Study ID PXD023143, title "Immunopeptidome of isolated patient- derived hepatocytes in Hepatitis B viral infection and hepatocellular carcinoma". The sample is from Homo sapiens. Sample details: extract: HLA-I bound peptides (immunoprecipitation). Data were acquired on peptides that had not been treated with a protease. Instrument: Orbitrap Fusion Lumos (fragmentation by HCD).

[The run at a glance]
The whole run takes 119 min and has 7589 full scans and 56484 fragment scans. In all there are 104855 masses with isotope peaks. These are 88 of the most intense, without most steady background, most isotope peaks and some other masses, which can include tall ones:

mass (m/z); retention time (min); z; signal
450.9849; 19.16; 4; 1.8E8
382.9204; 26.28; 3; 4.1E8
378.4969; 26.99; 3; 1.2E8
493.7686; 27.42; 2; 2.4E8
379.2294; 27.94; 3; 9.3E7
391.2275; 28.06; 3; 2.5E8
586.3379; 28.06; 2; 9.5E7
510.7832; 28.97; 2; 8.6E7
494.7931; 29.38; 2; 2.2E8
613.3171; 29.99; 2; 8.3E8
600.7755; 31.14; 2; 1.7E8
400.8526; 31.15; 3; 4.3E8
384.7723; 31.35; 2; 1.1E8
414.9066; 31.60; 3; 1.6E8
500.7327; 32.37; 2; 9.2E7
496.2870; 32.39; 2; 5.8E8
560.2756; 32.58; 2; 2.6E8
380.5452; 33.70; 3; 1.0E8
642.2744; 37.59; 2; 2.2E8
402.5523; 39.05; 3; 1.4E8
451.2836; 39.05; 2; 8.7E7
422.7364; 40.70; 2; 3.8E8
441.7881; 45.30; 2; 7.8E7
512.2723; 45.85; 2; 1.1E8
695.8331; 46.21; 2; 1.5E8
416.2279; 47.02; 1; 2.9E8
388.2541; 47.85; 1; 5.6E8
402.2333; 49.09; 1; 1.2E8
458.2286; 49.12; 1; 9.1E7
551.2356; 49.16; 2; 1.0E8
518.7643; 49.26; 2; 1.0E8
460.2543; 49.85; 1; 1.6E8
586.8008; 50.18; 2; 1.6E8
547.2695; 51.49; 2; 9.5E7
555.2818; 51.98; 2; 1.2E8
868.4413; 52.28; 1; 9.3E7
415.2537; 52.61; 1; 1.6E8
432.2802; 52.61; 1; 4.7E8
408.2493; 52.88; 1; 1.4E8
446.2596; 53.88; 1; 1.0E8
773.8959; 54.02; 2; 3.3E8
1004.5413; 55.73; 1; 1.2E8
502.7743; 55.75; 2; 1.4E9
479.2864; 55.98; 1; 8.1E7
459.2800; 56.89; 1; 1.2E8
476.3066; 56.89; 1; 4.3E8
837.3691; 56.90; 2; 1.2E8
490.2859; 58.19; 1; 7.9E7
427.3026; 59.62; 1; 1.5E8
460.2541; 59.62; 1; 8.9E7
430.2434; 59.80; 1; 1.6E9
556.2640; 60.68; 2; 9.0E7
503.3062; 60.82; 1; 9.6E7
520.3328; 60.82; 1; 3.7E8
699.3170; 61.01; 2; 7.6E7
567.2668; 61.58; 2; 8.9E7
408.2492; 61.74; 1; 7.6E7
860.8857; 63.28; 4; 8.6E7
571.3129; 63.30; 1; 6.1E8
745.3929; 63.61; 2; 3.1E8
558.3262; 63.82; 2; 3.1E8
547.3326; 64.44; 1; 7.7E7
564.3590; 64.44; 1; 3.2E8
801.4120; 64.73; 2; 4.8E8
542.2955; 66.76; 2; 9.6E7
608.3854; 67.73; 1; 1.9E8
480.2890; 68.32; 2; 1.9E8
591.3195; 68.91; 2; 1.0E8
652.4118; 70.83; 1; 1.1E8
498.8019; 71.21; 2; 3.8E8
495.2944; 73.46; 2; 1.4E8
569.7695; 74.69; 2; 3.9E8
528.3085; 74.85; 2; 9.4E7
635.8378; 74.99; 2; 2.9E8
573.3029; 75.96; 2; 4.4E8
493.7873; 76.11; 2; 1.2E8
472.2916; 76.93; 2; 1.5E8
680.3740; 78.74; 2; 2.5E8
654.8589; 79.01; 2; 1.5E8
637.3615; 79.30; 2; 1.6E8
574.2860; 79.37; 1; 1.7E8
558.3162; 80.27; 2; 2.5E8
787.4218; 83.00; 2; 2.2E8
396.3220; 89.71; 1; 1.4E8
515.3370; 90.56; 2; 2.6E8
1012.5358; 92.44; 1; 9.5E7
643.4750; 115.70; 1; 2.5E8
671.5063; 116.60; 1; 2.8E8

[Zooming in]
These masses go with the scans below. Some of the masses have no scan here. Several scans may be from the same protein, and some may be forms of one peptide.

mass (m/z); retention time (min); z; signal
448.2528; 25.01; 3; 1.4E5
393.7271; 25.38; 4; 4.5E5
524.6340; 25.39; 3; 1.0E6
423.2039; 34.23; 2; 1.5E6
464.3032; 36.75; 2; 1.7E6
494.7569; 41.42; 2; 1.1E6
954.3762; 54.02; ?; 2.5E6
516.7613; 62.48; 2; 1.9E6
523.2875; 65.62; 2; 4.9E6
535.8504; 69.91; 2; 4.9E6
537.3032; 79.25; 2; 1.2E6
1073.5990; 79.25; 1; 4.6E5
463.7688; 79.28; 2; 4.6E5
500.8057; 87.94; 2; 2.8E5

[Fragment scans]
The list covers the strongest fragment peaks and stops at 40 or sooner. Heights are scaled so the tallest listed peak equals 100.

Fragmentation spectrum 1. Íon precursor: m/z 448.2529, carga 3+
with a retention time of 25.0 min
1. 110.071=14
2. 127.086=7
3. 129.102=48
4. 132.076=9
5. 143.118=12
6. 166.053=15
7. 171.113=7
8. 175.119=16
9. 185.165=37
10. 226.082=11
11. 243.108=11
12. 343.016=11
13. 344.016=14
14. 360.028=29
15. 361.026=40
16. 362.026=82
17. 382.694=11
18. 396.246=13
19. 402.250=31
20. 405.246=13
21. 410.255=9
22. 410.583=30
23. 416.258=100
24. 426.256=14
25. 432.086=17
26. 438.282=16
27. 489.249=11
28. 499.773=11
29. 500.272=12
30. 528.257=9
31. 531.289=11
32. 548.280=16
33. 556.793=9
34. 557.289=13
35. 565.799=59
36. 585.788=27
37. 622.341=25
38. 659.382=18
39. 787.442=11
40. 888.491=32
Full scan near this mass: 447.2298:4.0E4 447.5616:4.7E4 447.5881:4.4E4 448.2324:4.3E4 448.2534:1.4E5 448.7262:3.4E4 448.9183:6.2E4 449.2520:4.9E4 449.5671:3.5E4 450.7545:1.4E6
Identified fragments:
m/z 175.119: y1 +R
m/z 402.250: y3 +NL
m/z 531.289: y4 +E
m/z 659.382: y5 +K
m/z 787.442: y6 +Q
m/z 888.491: y7 +T
m/z 565.799: y9^2 +NQ
m/z 622.341: y10^2 +I
m/z 499.773: y8-18^2
m/z 556.793: y9-18^2
m/z 557.289: y9-17^2
m/z 185.165: a2
m/z 500.272: y8-18^2 13C
Best hit: VINQTQKENLR
ID confidence: near certain
From: Large ribosomal subunit protein uL29 (RPL35, P42766)

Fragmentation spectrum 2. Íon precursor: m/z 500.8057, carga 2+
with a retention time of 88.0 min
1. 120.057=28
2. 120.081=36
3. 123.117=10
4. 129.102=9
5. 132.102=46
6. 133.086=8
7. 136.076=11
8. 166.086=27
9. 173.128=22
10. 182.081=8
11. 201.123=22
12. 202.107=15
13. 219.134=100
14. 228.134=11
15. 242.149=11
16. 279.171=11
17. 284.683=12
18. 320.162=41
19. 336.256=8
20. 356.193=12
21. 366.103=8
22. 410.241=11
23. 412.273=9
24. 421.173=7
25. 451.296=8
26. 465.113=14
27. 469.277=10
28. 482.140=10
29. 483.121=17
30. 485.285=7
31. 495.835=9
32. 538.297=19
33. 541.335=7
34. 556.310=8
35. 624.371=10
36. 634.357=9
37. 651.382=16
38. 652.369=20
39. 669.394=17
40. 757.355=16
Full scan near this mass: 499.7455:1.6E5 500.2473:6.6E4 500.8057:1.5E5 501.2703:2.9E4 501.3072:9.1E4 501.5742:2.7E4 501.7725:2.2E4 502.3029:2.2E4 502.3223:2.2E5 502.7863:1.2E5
Identified fragments:
m/z 132.102: y1 +L
m/z 219.134: y2 +S
m/z 242.149: b2 +IQ
m/z 356.193: b3 +N
m/z 469.277: b4 +L
m/z 556.310: b5 +S
m/z 669.394: b6 +L
m/z 201.123: y2-18
m/z 538.297: b5-18
m/z 651.382: b6-18
m/z 652.369: b6-17
m/z 228.134: internal-NL
Best hit: IQNLSLISL
ID confidence: likely
Lower-ranked matches: LQNLSLLSL (long shot)
The I/L forms fit the peaks equally well.
From: Hepatitis A virus cellular receptor 2 (HAVCR2, Q8TDQ0) (or a close relative)

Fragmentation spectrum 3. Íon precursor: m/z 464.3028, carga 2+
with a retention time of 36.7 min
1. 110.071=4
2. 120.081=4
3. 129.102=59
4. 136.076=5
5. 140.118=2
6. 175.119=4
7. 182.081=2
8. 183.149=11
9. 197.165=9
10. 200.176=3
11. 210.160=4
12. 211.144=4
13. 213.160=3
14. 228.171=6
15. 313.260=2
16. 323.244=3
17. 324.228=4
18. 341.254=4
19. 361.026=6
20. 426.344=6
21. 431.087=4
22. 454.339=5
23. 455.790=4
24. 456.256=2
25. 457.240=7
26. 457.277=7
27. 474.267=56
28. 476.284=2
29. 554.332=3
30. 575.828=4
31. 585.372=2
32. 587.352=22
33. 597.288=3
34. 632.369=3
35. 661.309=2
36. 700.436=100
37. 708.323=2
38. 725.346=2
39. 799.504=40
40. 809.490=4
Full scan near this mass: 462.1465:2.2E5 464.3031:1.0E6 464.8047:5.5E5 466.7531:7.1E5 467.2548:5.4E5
Identified fragments:
m/z 175.119: y1 +R
m/z 474.267: y4 +PTT
m/z 587.352: y5 +I
m/z 700.436: y6 +L
m/z 799.504: y7 +V
m/z 228.171: b2 +KV
m/z 341.254: b3 +L
m/z 454.339: b4 +I
m/z 456.256: y4-18
m/z 457.240: y4-17
m/z 210.160: b2-18
m/z 211.144: b2-17
m/z 323.244: b3-18
m/z 324.228: b3-17
m/z 200.176: a2
m/z 313.260: a3
m/z 426.344: a4
m/z 455.790: p-17^2
m/z 213.160: internal-VL
Best hit: KVLIPTTR
ID confidence: near certain
From: FYVE and coiled-coil domain-containing protein 1 (FYCO1, Q9BQS8)

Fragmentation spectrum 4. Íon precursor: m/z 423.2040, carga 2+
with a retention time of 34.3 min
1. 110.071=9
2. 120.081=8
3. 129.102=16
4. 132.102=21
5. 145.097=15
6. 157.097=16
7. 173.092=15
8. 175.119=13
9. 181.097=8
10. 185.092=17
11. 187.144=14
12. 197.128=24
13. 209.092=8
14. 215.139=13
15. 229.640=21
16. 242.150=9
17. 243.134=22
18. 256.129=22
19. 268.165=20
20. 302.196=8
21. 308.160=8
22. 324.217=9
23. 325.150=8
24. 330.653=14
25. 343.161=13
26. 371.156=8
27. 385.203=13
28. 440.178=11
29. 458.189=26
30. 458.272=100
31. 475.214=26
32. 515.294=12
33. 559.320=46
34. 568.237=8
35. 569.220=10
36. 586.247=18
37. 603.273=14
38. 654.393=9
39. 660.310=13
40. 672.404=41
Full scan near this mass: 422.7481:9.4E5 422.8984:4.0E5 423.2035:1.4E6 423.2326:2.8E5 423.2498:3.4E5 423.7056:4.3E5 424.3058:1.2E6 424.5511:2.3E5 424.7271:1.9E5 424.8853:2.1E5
Identified fragments:
m/z 132.102: y1 +L
m/z 185.092: b2 +SP
m/z 256.129: b3 +A
m/z 343.161: b4 +S
m/z 458.189: b5 +D
m/z 586.247: b6 +Q
m/z 242.150: y2-18
m/z 243.134: y2-17
m/z 325.150: b4-18
m/z 440.178: b5-18
m/z 568.237: b6-18
m/z 569.220: b6-17
m/z 157.097: a2
m/z 371.156: internal-PASD
Best hit: SPASDQQL
ID confidence: near certain
From: All-trans-retinol dehydrogenase [NAD(+)] ADH4 (ADH4, P08319)

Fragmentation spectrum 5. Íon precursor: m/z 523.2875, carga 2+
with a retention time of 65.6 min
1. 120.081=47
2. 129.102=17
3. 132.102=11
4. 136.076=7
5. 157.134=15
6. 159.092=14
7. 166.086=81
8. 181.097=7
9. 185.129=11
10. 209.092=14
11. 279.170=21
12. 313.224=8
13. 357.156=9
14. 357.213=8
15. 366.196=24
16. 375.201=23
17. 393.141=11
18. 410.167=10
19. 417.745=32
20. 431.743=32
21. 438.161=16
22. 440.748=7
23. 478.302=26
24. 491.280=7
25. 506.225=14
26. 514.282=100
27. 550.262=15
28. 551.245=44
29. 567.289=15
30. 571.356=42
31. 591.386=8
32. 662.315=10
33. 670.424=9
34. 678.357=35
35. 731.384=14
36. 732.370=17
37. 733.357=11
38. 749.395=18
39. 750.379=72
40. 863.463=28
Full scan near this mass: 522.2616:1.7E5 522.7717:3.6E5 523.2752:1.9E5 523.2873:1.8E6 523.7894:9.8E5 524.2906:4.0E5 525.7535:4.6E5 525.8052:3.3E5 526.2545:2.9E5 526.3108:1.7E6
Identified fragments:
m/z 166.086: y1 +F
m/z 279.170: y2 +L
m/z 478.302: y4 +KA
m/z 591.386: y5 +I
m/z 440.748: b8^2
m/z 209.092: b2-17
m/z 438.161: b4-17
m/z 550.262: b5-18
m/z 551.245: b5-17
m/z 678.357: b6-18
m/z 749.395: b7-18
m/z 750.379: b7-17
m/z 375.201: b7-18^2
m/z 863.463: b8-17
m/z 431.743: b8-18^2
m/z 514.282: p-18^2
m/z 157.134: internal-AL-28
m/z 185.129: internal-AL
m/z 313.224: internal-IKA
m/z 120.081: immonium F
Best hit: QPDNIKALF
ID confidence: near certain
From: Peptidyl-prolyl cis-trans isomerase FKBP8 (FKBP8, Q14318)

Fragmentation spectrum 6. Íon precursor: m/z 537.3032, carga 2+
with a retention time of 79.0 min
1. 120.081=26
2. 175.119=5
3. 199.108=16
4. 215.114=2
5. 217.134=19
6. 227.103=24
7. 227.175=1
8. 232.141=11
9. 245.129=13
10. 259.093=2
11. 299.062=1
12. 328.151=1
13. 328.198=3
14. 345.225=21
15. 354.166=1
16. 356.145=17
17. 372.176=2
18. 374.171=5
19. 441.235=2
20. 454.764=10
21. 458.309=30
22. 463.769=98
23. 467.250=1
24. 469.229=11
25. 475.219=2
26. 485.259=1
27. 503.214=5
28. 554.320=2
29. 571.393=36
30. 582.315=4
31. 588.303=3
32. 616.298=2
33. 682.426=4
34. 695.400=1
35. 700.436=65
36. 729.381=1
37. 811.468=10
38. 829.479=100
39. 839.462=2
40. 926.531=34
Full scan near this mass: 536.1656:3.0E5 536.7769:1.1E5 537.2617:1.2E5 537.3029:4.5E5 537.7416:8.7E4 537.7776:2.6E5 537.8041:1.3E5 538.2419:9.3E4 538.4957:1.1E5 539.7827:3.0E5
Identified fragments:
m/z 175.119: y1 +R
m/z 232.141: y2 +G
m/z 345.225: y3 +I
m/z 458.309: y4 +I
m/z 571.393: y5 +L
m/z 700.436: y6 +E
m/z 829.479: y7 +E
m/z 926.531: y8 +P
m/z 463.769: y8^2
m/z 245.129: b2 +FP
m/z 374.171: b3 +E
m/z 503.214: b4 +E
m/z 616.298: b5 +L
m/z 729.381: b6 +I
m/z 215.114: y2-17
m/z 328.198: y3-17
m/z 682.426: y6-18
m/z 811.468: y7-18
m/z 454.764: y8-18^2
m/z 217.134: a2
m/z 475.219: a4
m/z 588.303: a5
m/z 199.108: internal-PE-28
m/z 227.103: internal-PE
m/z 227.175: internal-LI
m/z 259.093: internal-EE
m/z 354.166: internal-EEL-18
m/z 356.145: internal-PEE
m/z 372.176: internal-EEL
m/z 469.229: internal-PEEL
m/z 485.259: internal-EELI
m/z 582.315: internal-PEELI
m/z 695.400: internal-PEELII
m/z 120.081: immonium F
Best hit: FPEELIIGR
ID confidence: near certain
From: All-trans-retinol dehydrogenase [NAD(+)] ADH4 (ADH4, P08319)

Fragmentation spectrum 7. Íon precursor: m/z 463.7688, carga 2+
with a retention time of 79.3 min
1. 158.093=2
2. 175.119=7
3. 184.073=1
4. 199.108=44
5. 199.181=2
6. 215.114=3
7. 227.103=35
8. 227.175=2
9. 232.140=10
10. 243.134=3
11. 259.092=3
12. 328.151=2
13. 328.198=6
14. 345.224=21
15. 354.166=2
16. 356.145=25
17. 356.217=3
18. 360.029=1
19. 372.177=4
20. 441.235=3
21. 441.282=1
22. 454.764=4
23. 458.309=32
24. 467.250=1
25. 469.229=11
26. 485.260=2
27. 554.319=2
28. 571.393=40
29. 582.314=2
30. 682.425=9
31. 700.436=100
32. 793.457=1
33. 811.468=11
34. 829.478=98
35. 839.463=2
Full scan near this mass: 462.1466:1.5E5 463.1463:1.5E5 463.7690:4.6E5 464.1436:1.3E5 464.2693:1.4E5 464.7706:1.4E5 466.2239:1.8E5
Against scan 6, the neutral mass is about 147.07 Da lighter. Recurring here: scan 6's y1, y2, y3, y4, y5, y6 and y7. Shifted by that mass: that scan's b3 to 227.103 (b2 here), b4 to 356.145 (b3 here), b5 to 469.229 (b4 here), b6 to 582.314 (b5 here).
Identified fragments:
m/z 175.119: y1 +R
m/z 232.140: y2 +G
m/z 345.224: y3 +I
m/z 458.309: y4 +I
m/z 571.393: y5 +L
m/z 700.436: y6 +E
m/z 829.478: y7 +E
m/z 227.103: b2 +PE
m/z 356.145: b3 +E
m/z 469.229: b4 +L
m/z 582.314: b5 +I
m/z 158.093: y1-17
m/z 215.114: y2-17
m/z 328.198: y3-17
m/z 441.282: y4-17
m/z 682.425: y6-18
m/z 811.468: y7-18
m/z 199.108: a2
m/z 328.151: a3
m/z 441.235: a4
m/z 554.319: a5
m/z 454.764: p-18^2
m/z 199.181: internal-LI-28
m/z 227.175: internal-LI
m/z 243.134: internal-EL
m/z 259.092: internal-EE
m/z 354.166: internal-EEL-18
m/z 356.217: internal-ELI
m/z 372.177: internal-EEL
m/z 485.260: internal-EELI
Best hit: PEELIIGR
ID confidence: near certain
From: All-trans-retinol dehydrogenase [NAD(+)] ADH4 (ADH4, P08319)

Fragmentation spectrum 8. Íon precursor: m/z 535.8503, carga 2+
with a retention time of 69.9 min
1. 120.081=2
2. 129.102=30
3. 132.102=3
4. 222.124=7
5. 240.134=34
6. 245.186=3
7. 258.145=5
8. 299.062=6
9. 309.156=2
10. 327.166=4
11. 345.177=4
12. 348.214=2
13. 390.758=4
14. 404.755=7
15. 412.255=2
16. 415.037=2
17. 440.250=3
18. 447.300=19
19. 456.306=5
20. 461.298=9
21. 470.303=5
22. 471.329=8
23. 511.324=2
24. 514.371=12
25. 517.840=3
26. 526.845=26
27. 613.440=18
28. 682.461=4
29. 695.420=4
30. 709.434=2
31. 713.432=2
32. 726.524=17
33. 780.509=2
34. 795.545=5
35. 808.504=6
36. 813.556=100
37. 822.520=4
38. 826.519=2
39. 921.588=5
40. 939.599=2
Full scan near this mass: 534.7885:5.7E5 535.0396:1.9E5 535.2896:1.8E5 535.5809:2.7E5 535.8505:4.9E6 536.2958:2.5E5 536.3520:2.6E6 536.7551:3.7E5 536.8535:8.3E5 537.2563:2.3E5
Identified fragments:
m/z 132.102: y1 +L
m/z 245.186: y2 +L
m/z 514.371: y4 +RL
m/z 613.440: y5 +V
m/z 726.524: y6 +L
m/z 813.556: y7 +S
m/z 471.329: y8^2 +K
m/z 258.145: b2 +EK
m/z 345.177: b3 +S
m/z 713.432: b6 +LVR
m/z 826.519: b7 +L
m/z 939.599: b8 +L
m/z 470.303: b8^2
m/z 795.545: y7-18
m/z 240.134: b2-18
m/z 327.166: b3-18
m/z 440.250: b4-18
m/z 695.420: b6-18
m/z 348.214: b6-18^2
m/z 808.504: b7-18
m/z 404.755: b7-18^2
m/z 921.588: b8-18
m/z 461.298: b8-18^2
m/z 526.845: p-18^2
Best hit: EKSLVRLLL
ID confidence: near certain
From: Ribonuclease pancreatic (RNASE1, P07998)

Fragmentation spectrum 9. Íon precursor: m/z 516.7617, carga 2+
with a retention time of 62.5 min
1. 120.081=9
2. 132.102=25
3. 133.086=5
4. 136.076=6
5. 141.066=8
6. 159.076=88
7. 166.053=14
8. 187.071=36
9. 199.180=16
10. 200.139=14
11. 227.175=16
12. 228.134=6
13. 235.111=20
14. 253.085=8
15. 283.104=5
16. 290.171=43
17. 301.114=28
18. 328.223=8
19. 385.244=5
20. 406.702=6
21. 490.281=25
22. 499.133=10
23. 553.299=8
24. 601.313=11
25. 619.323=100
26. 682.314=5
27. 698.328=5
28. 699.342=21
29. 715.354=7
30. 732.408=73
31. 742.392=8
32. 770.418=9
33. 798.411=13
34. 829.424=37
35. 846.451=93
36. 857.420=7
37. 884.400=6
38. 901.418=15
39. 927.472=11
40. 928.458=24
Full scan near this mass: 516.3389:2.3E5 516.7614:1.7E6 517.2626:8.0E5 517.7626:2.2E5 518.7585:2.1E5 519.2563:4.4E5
Identified fragments:
m/z 132.102: y1 +L
m/z 235.111: y2 +C
m/z 490.281: y4 +RV
m/z 619.323: y5 +E
m/z 732.408: y6 +L
m/z 846.451: y7 +N
m/z 187.071: b2 +DA
m/z 301.114: b3 +N
m/z 699.342: b6 +LER
m/z 798.411: b7 +V
m/z 901.418: b8 +C
m/z 601.313: y5-18
m/z 829.424: y7-17
m/z 283.104: b3-18
m/z 682.314: b6-17
m/z 884.400: b8-17
m/z 159.076: a2
m/z 770.418: a7
m/z 200.139: internal-NL-28
m/z 228.134: internal-NL
Best hit: DANLERVCL
ID confidence: near certain
From: All-trans-retinol dehydrogenase [NAD(+)] ADH4 (ADH4, P08319)

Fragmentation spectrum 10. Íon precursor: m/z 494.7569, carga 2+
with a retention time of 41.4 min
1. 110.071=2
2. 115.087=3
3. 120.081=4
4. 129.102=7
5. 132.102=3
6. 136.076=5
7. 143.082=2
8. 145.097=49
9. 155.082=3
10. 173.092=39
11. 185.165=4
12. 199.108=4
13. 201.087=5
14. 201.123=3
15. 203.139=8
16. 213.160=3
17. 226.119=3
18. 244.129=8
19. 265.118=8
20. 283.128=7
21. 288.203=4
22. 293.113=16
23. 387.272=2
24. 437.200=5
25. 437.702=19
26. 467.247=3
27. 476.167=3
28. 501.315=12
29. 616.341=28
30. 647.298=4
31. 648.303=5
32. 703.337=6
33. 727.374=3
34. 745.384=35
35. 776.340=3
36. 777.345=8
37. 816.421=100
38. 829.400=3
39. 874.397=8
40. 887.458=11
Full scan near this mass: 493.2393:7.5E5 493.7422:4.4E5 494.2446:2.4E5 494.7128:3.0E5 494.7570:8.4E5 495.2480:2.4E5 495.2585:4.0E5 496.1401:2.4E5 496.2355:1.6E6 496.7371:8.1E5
Identified fragments:
m/z 132.102: y1 +L
m/z 288.203: y2 +R
m/z 387.272: y3 +V
m/z 501.315: y4 +N
m/z 616.341: y5 +D
m/z 745.384: y6 +E
m/z 816.421: y7 +A
m/z 887.458: y8 +A
m/z 173.092: b2 +TA
m/z 244.129: b3 +A
m/z 727.374: y6-18
m/z 155.082: b2-18
m/z 226.119: b3-18
m/z 145.097: a2
m/z 115.087: internal-AA-28
m/z 143.082: internal-AA
m/z 201.087: internal-AE
Best hit: TAAEDNVRL
ID confidence: near certain
From: FYVE and coiled-coil domain-containing protein 1 (FYCO1, Q9BQS8)

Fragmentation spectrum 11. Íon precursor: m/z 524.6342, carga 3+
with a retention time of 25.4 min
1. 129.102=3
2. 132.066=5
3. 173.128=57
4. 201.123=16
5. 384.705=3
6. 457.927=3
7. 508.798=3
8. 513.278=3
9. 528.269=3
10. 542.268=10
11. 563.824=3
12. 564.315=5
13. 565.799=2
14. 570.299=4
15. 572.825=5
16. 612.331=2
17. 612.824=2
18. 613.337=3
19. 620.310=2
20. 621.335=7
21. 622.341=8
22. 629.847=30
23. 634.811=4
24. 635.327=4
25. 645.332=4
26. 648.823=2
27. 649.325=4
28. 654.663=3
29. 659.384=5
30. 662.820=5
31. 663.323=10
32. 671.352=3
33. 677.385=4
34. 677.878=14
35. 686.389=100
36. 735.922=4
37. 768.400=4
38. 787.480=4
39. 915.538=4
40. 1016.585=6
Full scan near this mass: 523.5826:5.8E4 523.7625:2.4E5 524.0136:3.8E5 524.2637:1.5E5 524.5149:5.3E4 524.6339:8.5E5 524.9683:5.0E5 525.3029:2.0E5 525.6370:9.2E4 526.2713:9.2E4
Identified fragments:
m/z 659.384: y5
m/z 787.480: y6 +K
m/z 915.538: y7 +Q
m/z 1016.585: y8 +T
m/z 508.798: y8^2
m/z 572.825: y9^2 +Q
m/z 629.847: y10^2 +N
m/z 686.389: y11^2 +I
m/z 457.927: y11^3
m/z 735.922: y12^2 +V
m/z 201.123: b2 +TV
m/z 129.102: y1-18
m/z 563.824: y9-18^2
m/z 564.315: y9-17^2
m/z 621.335: y10-17^2
m/z 677.385: y11-18^2
m/z 677.878: y11-17^2
m/z 173.128: a2
m/z 513.278: internal-ENLR
Best hit: TVINQTQKENLRK
ID confidence: near certain
From: Large ribosomal subunit protein uL29 (RPL35, P42766)

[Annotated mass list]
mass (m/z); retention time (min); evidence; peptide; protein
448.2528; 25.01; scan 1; VINQTQKENLR; RPL35
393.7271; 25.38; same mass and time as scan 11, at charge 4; TVINQTQKENLRK; RPL35
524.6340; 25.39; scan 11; TVINQTQKENLRK; RPL35
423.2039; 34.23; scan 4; SPASDQQL; ADH4
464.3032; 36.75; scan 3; KVLIPTTR; FYCO1
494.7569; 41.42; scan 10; TAAEDNVRL; FYCO1
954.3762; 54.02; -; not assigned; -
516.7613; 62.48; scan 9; DANLERVCL; ADH4
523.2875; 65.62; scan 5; QPDNIKALF; FKBP8
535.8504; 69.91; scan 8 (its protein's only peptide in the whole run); EKSLVRLLL; RNASE1 (rests on one peptide)
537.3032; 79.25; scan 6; FPEELIIGR; ADH4
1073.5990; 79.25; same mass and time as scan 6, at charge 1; FPEELIIGR; ADH4
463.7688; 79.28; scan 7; PEELIIGR; ADH4
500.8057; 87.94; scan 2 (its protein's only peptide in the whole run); IQNLSLISL (I or L uncertain); HAVCR2 (or a close relative) (rests on one peptide)

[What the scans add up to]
- Scans 1 and 11: 2 peptides of Large ribosomal subunit protein uL29 (RPL35, P42766). These scans cover residues 59-71 of its 123 residues.
- Scans 3 and 10: 2 peptides of FYVE and coiled-coil domain-containing protein 1 (FYCO1, Q9BQS8). These scans cover residues 283-291 and 1417-1424 of its 1478 residues.
- Scans 4, 6, 7 and 9: 4 peptides of All-trans-retinol dehydrogenase [NAD(+)] ADH4 (ADH4, P08319). These scans cover residues 121-128, 169-177 and 310-318 of its 380 residues.